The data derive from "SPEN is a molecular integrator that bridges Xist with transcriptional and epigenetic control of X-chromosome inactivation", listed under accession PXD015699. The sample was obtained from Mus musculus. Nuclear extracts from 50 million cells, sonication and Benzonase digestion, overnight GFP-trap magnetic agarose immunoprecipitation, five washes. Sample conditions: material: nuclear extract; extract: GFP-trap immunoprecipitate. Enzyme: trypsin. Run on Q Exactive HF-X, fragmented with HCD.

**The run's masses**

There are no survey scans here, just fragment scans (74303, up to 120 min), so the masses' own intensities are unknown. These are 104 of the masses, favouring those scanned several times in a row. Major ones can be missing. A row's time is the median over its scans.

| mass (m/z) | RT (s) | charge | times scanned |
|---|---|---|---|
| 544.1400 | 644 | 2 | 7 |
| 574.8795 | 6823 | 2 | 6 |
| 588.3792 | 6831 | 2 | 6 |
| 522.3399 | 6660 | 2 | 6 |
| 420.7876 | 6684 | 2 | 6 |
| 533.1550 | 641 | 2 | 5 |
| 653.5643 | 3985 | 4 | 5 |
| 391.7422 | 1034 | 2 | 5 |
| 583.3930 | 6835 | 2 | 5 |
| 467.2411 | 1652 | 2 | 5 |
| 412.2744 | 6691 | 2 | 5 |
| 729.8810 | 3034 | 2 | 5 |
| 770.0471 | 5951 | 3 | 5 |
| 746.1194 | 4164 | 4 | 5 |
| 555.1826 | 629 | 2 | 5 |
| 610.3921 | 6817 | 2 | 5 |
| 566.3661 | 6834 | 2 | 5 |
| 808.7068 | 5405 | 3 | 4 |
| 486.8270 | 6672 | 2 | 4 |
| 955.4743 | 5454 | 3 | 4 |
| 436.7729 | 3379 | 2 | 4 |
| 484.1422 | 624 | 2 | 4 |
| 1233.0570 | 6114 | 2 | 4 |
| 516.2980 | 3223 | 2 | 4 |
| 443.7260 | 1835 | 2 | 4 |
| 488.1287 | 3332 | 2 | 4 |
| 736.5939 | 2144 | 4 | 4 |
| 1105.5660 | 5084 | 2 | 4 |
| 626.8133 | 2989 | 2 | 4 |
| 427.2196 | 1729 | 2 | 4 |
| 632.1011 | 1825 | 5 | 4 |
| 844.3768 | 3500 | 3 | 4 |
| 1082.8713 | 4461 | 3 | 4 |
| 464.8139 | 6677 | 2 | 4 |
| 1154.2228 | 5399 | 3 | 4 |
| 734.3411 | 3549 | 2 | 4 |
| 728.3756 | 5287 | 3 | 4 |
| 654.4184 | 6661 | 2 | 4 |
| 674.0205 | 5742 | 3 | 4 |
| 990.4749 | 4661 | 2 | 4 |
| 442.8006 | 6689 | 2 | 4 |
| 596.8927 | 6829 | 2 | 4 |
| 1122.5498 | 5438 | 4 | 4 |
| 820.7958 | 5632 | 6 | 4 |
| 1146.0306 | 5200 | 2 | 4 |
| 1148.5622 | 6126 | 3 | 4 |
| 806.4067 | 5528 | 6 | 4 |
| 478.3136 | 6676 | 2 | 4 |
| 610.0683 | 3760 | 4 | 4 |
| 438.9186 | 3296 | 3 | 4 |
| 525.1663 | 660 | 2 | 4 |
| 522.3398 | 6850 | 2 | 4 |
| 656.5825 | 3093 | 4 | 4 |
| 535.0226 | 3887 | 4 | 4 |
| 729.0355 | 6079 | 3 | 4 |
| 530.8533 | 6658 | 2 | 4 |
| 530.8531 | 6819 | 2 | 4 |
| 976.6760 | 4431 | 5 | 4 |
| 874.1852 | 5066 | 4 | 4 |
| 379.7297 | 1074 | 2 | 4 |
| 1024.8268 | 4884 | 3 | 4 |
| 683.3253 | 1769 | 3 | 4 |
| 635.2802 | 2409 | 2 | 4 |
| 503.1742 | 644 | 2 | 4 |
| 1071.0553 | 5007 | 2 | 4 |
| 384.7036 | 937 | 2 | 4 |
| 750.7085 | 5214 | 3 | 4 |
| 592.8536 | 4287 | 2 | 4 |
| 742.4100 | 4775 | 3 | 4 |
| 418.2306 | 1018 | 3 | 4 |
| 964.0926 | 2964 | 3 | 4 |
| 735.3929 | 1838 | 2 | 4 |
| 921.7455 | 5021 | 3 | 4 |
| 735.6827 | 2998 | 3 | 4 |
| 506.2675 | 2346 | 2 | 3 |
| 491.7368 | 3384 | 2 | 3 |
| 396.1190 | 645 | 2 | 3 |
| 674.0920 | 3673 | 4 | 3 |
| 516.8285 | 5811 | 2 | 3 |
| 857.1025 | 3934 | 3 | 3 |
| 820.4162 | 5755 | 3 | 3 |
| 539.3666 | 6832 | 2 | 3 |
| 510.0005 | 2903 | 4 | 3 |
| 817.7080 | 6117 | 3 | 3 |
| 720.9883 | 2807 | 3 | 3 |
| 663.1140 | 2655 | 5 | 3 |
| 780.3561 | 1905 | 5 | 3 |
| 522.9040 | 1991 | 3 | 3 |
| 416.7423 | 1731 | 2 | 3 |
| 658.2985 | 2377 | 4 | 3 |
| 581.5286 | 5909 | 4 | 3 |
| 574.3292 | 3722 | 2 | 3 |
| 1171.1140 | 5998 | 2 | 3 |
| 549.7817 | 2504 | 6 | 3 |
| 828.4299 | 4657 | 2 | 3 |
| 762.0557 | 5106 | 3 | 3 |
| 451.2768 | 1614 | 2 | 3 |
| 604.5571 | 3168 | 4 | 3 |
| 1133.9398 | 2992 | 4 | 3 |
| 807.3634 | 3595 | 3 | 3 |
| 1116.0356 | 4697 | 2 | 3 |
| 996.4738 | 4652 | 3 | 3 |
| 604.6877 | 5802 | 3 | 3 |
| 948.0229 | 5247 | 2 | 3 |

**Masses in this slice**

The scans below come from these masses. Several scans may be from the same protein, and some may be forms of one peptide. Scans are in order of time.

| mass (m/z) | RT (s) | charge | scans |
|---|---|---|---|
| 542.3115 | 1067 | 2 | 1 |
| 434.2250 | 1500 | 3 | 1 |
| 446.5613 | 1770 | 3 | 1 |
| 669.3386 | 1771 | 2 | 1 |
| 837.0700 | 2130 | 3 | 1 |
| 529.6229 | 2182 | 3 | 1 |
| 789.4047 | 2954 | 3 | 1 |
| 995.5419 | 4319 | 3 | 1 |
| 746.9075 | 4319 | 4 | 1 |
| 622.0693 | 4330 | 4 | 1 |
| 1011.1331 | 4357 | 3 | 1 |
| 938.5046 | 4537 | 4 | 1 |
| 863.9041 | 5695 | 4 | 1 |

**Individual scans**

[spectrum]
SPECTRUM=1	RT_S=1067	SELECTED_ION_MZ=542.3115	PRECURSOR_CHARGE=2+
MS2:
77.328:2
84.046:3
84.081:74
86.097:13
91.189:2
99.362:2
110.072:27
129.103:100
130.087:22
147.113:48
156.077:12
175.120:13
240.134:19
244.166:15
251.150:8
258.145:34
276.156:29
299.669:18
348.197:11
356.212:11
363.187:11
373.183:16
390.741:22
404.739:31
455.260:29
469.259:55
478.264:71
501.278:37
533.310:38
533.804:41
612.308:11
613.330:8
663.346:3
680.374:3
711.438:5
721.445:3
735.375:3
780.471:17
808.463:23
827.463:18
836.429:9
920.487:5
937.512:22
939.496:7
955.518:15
Best candidate: KQTLLHSEK
Assignment confidence: 0.90
Next best: RSEKPPLEK, probability 0.05
The fragments do not clearly separate these candidates.
From: Protein phosphatase 1 regulatory subunit 12A (Ppp1r12a, Q9DBR7)
Fragment assignments, assuming the first: 129.103 -> y1-H2O; 84.081 -> imm(K-NH3); 478.264 -> y8(2+); 469.259 -> b8(2+); 147.113 -> y1; 533.804 -> parent-NH3(2+); 533.310 -> parent-H2O(2+); 258.145 -> y2-H2O; 404.739 -> b7(2+); 276.156 -> y2; 110.072 -> imm(H); 808.463 -> b7; 130.087 -> y1-NH3; 937.512 -> b8; 240.134 -> b2-NH3; 827.463 -> y7; 780.471 -> a7; 955.518 -> y8; 86.097 -> imm(L/I); 363.187 -> y3; 251.150 -> int. LH; 613.330 -> y5; 920.487 -> b8-NH3; 84.046 -> imm(E-H2O)

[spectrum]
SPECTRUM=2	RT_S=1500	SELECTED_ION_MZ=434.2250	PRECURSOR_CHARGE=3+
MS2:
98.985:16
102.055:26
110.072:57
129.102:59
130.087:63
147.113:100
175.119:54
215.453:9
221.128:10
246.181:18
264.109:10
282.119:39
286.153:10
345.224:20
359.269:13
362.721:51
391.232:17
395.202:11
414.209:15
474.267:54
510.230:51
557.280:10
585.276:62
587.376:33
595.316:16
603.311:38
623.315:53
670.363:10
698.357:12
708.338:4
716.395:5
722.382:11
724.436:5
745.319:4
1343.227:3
Best candidate: REQGNIEEAVR
Assignment confidence: 0.99
From: UDP-N-acetylglucosamine--peptide N-acetylglucosaminyltransferase 110 kDa subunit (Ogt, Q8CGY8)
Fragment assignments: 585.276 -> b5; 474.267 -> y4; 175.119 -> y1; 603.311 -> y5; 102.055 -> imm(E); 345.224 -> y3; 414.209 -> b3; 698.357 -> b6; 557.280 -> a5; 670.363 -> a6; 286.153 -> b2; 716.395 -> y6
Another precursor seems to contribute: SGHIDIVK, charge 2, m/z 434.75; its peaks: 147.113 -> y1; 246.181 -> y2; 282.119 -> b3; 395.202 -> b4; 510.230 -> b5; 587.376 -> y5; 623.315 -> b6; 722.382 -> b7; 724.436 -> y6

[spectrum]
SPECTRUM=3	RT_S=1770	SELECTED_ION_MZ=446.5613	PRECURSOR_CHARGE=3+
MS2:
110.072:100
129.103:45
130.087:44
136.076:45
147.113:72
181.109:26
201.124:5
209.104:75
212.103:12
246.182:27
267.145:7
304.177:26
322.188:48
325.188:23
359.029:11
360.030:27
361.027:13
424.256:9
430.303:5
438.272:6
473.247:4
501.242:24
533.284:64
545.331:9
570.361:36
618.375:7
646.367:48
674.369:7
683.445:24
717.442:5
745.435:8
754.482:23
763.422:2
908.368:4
Best candidate: SRQEYEDIAVK
Assignment confidence: 0.99
From: UDP-N-acetylglucosamine--peptide N-acetylglucosaminyltransferase 110 kDa subunit (Ogt, Q8CGY8)
Fragment assignments: 147.113 -> y1; 129.103 -> y1-H2O; 136.076 -> imm(Y); 130.087 -> y1-NH3; 246.182 -> y2; 501.242 -> b4; 545.331 -> y5; 674.369 -> y6; 430.303 -> y4; 473.247 -> a4; 908.368 -> b7

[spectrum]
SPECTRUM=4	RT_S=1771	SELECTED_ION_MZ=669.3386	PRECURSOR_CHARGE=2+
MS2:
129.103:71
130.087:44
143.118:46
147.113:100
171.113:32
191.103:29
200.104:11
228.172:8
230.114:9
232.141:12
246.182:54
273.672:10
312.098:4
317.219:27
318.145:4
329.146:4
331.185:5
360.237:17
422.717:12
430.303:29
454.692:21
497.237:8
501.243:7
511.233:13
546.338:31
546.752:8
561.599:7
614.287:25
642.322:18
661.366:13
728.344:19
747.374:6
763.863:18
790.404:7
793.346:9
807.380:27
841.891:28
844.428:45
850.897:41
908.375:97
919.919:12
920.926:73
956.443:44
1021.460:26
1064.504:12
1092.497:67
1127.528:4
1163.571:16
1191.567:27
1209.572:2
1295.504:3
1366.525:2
The same neutral mass as scan 3, in a different charge state and at about the same time. The peaks in common include that scan's b4, b7, y1, y2 and y4.
Best candidate: SRQEYEDIAVK
Assignment confidence: 0.99
From: UDP-N-acetylglucosamine--peptide N-acetylglucosaminyltransferase 110 kDa subunit (Ogt, Q8CGY8)
Fragment assignments: 147.113 -> y1; 908.375 -> b7; 129.103 -> y1-H2O; 1092.497 -> b9; 246.182 -> y2; 143.118 -> int. AV-CO; 130.087 -> y1-NH3; 171.113 -> int. AV; 430.303 -> y4; 317.219 -> y3; 1191.567 -> b10; 1021.460 -> b8; 454.692 -> b7(2+); 1163.571 -> a10; 511.233 -> b8(2+); 1064.504 -> a9; 793.346 -> b6; 228.172 -> y2-H2O; 546.752 -> b9(2+); 501.243 -> b4

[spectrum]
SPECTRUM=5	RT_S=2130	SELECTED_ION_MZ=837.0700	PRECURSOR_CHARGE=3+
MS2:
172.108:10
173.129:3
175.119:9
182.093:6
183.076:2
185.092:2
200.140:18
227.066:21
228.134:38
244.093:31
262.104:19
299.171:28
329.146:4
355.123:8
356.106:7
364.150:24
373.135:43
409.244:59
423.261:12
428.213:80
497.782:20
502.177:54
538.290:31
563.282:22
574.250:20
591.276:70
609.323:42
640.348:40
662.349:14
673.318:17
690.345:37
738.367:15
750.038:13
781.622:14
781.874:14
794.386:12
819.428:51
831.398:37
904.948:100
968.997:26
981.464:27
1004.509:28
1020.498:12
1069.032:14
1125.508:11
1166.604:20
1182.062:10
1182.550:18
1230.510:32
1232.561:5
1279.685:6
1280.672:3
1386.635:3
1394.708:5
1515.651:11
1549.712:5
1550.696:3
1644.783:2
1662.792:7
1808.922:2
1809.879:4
Best candidate: (ac)-SDQEAKPSTEDLGDKKEGEYIK
Assignment confidence: 0.99
From: Small ubiquitin-related modifier 1 (Sumo1, P63166)
Fragment assignments: 904.948 -> y16(2+); 502.177 -> b4; 373.135 -> b3; 609.323 -> y5; 640.348 -> y11(2+); 831.398 -> parent-NH3(3+); 1230.510 -> b11; 244.093 -> int. DQ; 1004.509 -> y18(2+); 968.997 -> y17(2+); 227.066 -> b2-H2O; 497.782 -> y8(2+); 1166.604 -> y10; 200.140 -> int. AK; 738.367 -> y6; 1069.032 -> y19(2+); 423.261 -> y3; 1515.651 -> b14; 1125.508 -> b20(2+); 355.123 -> b3-H2O; 356.106 -> b3-NH3; 1279.685 -> y11; 1394.708 -> y12; 329.146 -> int. QEA; 185.092 -> int. PS

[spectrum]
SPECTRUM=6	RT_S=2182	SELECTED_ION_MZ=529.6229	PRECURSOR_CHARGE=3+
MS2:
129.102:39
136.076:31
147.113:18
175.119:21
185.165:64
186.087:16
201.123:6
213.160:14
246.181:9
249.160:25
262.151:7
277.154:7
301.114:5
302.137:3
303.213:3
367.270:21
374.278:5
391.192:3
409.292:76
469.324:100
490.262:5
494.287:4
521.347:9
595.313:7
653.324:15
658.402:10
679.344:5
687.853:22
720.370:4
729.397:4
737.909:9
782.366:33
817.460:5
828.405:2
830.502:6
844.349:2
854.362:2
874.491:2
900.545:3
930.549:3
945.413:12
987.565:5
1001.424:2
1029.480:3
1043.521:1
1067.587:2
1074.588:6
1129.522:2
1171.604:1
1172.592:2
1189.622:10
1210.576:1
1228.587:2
Best candidate: VIGQDSSEIHFKVK
Assignment confidence: 0.99
From: Small ubiquitin-related modifier 1 (Sumo1, P63166)
Fragment assignments: 185.165 -> a2; 129.102 -> y1-H2O; 687.853 -> y12(2+); 147.113 -> y1; 213.160 -> b2; 658.402 -> y5; 1189.622 -> y10; 246.181 -> y2; 521.347 -> y4; 595.313 -> y10(2+); 1074.588 -> y9; 679.344 -> y12-NH3(2+); 987.565 -> y8; 301.114 -> int. GQD; 374.278 -> y3; 494.287 -> y8(2+); 1172.592 -> y10-NH3; 1171.604 -> y10-H2O
Another precursor seems to contribute: IYEYVESR, charge 2, m/z 529.76; its peaks: 175.119 -> y1; 262.151 -> y2; 277.154 -> b2; 391.192 -> y3; 490.262 -> y4; 653.324 -> y5; 782.366 -> y6

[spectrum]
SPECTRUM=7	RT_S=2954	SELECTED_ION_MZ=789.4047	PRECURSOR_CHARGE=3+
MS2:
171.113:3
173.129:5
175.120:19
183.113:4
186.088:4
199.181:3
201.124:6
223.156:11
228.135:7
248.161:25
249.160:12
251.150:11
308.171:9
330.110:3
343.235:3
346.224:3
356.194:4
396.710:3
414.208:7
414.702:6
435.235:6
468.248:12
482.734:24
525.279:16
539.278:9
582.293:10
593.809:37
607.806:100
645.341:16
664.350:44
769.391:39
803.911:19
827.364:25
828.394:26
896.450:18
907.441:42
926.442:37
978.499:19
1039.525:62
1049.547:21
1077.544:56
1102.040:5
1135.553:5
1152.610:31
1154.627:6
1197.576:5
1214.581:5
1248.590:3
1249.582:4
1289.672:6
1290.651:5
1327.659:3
Best candidate: AADRIHQDGIHILVNMNGYTK
Assignment confidence: 0.99
From: UDP-N-acetylglucosamine--peptide N-acetylglucosaminyltransferase 110 kDa subunit (Ogt, Q8CGY8)
Fragment assignments: 607.806 -> b11(2+); 1039.525 -> y9; 1077.544 -> b10; 664.350 -> b6; 907.441 -> b8; 926.442 -> y8; 1152.610 -> y10; 827.364 -> y7; 248.161 -> y2; 482.734 -> b9(2+); 1049.547 -> a10; 978.499 -> b18(2+); 645.341 -> y11(2+); 468.248 -> y4; 251.150 -> int. IH; 223.156 -> int. IH-CO; 582.293 -> y5; 539.278 -> b10(2+); 308.171 -> int. GIH; 414.208 -> b4; 1289.672 -> y11; 1197.576 -> b11-NH3; 1102.040 -> b20-NH3(2+); 396.710 -> b7(2+); 171.113 -> int. GI

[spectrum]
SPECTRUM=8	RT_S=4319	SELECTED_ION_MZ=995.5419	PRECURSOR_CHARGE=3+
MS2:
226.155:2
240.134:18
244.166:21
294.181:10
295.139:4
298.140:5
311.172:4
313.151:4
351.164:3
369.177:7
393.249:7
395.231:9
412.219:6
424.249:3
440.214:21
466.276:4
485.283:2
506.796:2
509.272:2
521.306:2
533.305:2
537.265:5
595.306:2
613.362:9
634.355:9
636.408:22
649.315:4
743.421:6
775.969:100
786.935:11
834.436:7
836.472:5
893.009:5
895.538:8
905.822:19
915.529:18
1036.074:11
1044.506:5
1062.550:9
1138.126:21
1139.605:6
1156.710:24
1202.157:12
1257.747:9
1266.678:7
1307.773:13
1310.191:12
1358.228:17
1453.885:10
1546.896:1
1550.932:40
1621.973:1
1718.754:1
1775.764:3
Best candidate: VGLPSQQGFSAQLVSPYPPALPQRPPPR
Assignment confidence: 0.90
From: Vacuolar protein sorting-associated protein 37B (Vps37b, Q8R0J7)
Fragment assignments: 1138.126 -> y21(2+); 905.822 -> y25(3+); 1358.228 -> y25(2+); 1202.157 -> y22(2+); 786.935 -> y14(2+); 1036.074 -> y19(2+); 613.362 -> y11(2+); 743.421 -> y13(2+); 836.472 -> y15(2+); 893.009 -> y16(2+); 466.276 -> y4; 424.249 -> y7(2+)

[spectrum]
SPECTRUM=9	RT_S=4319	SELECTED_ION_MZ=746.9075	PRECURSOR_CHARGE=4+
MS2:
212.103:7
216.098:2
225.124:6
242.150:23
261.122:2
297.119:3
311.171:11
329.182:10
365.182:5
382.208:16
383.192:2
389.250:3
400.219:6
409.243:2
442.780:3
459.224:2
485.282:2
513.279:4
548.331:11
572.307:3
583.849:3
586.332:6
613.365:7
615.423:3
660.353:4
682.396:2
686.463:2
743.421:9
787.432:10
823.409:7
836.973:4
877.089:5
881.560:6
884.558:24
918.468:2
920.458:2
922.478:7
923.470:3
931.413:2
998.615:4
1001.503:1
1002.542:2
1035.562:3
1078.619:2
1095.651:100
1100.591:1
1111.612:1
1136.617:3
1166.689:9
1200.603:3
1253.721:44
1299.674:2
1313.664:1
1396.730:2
Best candidate: VGLPSQQGFSAQLVSPYPPALPQRPPPR
Assignment confidence: 0.60
From: Vacuolar protein sorting-associated protein 37B (Vps37b, Q8R0J7), if the peptide is right
Fragment assignments: 743.421 -> y13(2+); 613.365 -> y11(2+); 1200.603 -> b12; 409.243 -> y11(3+); 1001.503 -> b10
Another precursor seems to contribute: PPYTIVYFPSPGR, charge 2, m/z 747.39; its peaks: 459.224 -> b4; 513.279 -> y5; 572.307 -> b5; 823.409 -> y7; 922.478 -> y8; 1035.562 -> y9; 1136.617 -> y10; 1299.674 -> y11; 1396.730 -> y12

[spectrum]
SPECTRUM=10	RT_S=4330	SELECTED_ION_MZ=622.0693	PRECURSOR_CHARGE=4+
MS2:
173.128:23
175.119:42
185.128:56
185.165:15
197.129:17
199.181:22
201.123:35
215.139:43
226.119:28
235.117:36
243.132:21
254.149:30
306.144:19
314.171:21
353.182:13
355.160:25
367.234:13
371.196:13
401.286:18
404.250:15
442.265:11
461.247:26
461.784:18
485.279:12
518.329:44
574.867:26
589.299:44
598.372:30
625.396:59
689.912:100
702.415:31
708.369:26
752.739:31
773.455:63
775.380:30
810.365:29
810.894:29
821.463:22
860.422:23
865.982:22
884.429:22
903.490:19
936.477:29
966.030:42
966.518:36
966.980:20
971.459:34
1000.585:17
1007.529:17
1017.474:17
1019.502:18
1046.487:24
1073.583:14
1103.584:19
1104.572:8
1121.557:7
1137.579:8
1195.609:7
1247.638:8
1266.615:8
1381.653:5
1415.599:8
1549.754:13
Best candidate: AIELQPHFPDAYCNLANALKEK
Assignment confidence: 0.90
From: UDP-N-acetylglucosamine--peptide N-acetylglucosaminyltransferase 110 kDa subunit (Ogt, Q8CGY8)
Fragment assignments: 773.455 -> y7; 185.128 -> b2; 702.415 -> y6; 775.380 -> y14(2+); 936.477 -> b8; 314.171 -> b3; 1103.584 -> y10; 1000.585 -> y9; 404.250 -> y3; 1549.754 -> y14

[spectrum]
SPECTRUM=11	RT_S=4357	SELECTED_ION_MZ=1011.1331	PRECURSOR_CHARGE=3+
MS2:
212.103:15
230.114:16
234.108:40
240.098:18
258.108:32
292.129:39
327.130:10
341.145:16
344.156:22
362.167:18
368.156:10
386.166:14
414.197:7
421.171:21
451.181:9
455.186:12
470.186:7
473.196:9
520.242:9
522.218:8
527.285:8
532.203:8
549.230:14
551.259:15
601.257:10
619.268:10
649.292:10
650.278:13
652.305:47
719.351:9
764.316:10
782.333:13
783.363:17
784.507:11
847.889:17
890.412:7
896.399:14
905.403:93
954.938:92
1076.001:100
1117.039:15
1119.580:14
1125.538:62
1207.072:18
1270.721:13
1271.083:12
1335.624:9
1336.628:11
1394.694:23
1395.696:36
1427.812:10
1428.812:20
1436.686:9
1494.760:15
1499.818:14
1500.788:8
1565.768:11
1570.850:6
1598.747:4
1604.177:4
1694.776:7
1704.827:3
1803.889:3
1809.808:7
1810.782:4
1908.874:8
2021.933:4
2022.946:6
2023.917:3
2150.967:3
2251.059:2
Best candidate: IADNHTPKELGMEEEDVIEVYQEQTGG
Assignment confidence: 0.99
From: Small ubiquitin-related modifier 1 (Sumo1, P63166)
Fragment assignments: 1076.001 -> b19(2+); 905.403 -> b16(2+); 954.938 -> b17(2+); 1125.538 -> b20(2+); 652.305 -> b6; 234.108 -> y3; 292.129 -> int. YQ; 258.108 -> int. QE; 344.156 -> y4-H2O; 421.171 -> int. YQE; 240.098 -> int. QE-H2O; 1207.072 -> b21(2+); 362.167 -> y4; 847.889 -> b15(2+); 783.363 -> b14(2+); 230.114 -> int. QT; 551.259 -> b5; 212.103 -> int. QT-H2O; 1117.039 -> b20-NH3(2+); 386.166 -> int. QEQ; 896.399 -> b16-H2O(2+); 549.230 -> int. YQEQ; 1119.580 -> b10; 782.333 -> y7; 1271.083 -> b22(2+); 619.268 -> y6; 601.257 -> y6-H2O; 368.156 -> int. QEQ-H2O; 764.316 -> y7-H2O; 1436.686 -> b13; 520.242 -> int. EVYQ; 1335.624 -> b23(2+); 473.196 -> y5-H2O; 1908.874 -> b17; 414.197 -> b4; 1694.776 -> b15; 1809.808 -> b16; 2022.946 -> b18 iso1; 2021.933 -> b18; 2150.967 -> b19

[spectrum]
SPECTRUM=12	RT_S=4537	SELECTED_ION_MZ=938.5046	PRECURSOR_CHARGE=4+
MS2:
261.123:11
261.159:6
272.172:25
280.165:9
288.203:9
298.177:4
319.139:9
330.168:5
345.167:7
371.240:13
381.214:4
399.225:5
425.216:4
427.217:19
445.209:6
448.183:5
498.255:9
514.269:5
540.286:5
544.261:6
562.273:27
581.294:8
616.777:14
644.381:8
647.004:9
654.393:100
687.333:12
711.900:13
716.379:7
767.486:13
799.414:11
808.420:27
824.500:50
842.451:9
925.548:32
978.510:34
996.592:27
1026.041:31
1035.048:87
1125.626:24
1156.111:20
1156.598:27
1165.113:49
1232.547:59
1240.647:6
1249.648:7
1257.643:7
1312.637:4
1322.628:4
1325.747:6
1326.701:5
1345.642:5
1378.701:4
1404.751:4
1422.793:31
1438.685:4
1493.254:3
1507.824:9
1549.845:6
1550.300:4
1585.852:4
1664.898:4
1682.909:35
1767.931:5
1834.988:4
Best candidate: HPQAGAPPPPRVPEPSPATALPYPSLEATGLPSVVPR
Assignment confidence: 0.99
From: Vacuolar protein sorting-associated protein 37B (Vps37b, Q8R0J7)
Fragment assignments: 654.393 -> y6; 1035.048 -> b21(2+); 824.500 -> y8; 1165.113 -> b23(2+); 1682.909 -> y16; 978.510 -> b20(2+); 925.548 -> y9; 1026.041 -> b21-H2O(2+); 1422.793 -> y14; 1156.598 -> b23-NH3(2+); 562.273 -> b6; 808.420 -> b16(2+); 996.592 -> y10; 272.172 -> y2; 1125.626 -> y11; 1156.111 -> b23-H2O(2+); 427.217 -> b9(2+); 711.900 -> y14(2+); 371.240 -> y3; 687.333 -> int. PYPSLE; 799.414 -> b16-H2O(2+); 261.123 -> int. PY; 280.165 -> int. PSL-H2O; 498.255 -> int. PSLEA; 345.167 -> b3-H2O; 716.379 -> b14(2+); 544.261 -> b6-H2O; 1325.747 -> y13; 445.209 -> int. PYPS; 330.168 -> b7(2+); 1585.852 -> y15; 298.177 -> int. PSL; 1664.898 -> y16-H2O; 425.216 -> int. PQAGA

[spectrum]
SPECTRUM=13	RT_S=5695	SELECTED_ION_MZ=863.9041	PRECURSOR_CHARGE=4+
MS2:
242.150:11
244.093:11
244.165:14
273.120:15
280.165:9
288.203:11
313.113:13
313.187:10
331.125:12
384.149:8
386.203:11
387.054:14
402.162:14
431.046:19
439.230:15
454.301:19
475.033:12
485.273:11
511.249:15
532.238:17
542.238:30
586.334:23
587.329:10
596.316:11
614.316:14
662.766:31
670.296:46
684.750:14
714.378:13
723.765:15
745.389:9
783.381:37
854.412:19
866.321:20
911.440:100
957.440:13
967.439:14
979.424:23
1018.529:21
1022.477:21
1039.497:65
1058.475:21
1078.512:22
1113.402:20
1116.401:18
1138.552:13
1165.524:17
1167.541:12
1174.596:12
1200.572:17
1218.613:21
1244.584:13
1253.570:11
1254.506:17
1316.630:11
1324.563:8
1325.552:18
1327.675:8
Best candidate: ISPTFADAYSNMGNTLKEMQDVQGALQCYTR
Assignment confidence: 0.90
From: UDP-N-acetylglucosamine--peptide N-acetylglucosaminyltransferase 110 kDa subunit (Ogt, Q8CGY8)
Fragment assignments: 911.440 -> y8; 1039.497 -> y9; 670.296 -> y5; 783.381 -> y6; 542.238 -> y4; 1022.477 -> y9-NH3; 854.412 -> y7; 532.238 -> int. PTFAD; 1200.572 -> y21(2+); 439.230 -> y3; 273.120 -> int. GNT; 511.249 -> y9-H2O(2+); 1138.552 -> y10; 1167.541 -> b11; 242.150 -> int. GAL; 386.203 -> int. GNTL; 313.187 -> int. ALQ; 280.165 -> b3-H2O

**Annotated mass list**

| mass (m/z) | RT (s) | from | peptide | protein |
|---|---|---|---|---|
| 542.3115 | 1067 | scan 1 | KQTLLHSEK | Ppp1r12a |
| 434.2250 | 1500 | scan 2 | REQGNIEEAVR | Ogt |
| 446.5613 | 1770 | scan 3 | SRQEYEDIAVK | Ogt |
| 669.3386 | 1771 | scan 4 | SRQEYEDIAVK | Ogt |
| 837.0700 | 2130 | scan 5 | (ac)-SDQEAKPSTEDLGDKKEGEYIK | Sumo1 |
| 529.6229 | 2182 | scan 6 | VIGQDSSEIHFKVK | Sumo1 |
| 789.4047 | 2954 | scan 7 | AADRIHQDGIHILVNMNGYTK | Ogt |
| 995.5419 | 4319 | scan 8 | VGLPSQQGFSAQLVSPYPPALPQRPPPR | Vps37b |
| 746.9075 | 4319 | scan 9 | VGLPSQQGFSAQLVSPYPPALPQRPPPR (uncertain) | Vps37b, if the peptide is right |
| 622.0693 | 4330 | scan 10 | AIELQPHFPDAYCNLANALKEK | Ogt |
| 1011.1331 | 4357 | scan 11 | IADNHTPKELGMEEEDVIEVYQEQTGG | Sumo1 |
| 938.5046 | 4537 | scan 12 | HPQAGAPPPPRVPEPSPATALPYPSLEATGLPSVVPR | Vps37b |
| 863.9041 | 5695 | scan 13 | ISPTFADAYSNMGNTLKEMQDVQGALQCYTR | Ogt |

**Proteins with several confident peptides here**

- Scans 2, 3, 4, 7, 10 and 13: 5 peptides of UDP-N-acetylglucosamine--peptide N-acetylglucosaminyltransferase 110 kDa subunit (Ogt, Q8CGY8). These scans cover residues 285-306, 338-348, 390-420, 624-644 and 972-982 of its 1046 residues.
- Scans 5, 6 and 11: 3 peptides of Small ubiquitin-related modifier 1 (Sumo1, P63166). These scans cover residues 2-23, 26-39 and 71-97 of its 101 residues.
- Scans 8 and 12: 2 peptides of Vacuolar protein sorting-associated protein 37B (Vps37b, Q8R0J7). These scans cover residues 169-205 and 247-274 of its 285 residues. Scan 9 may belong here too.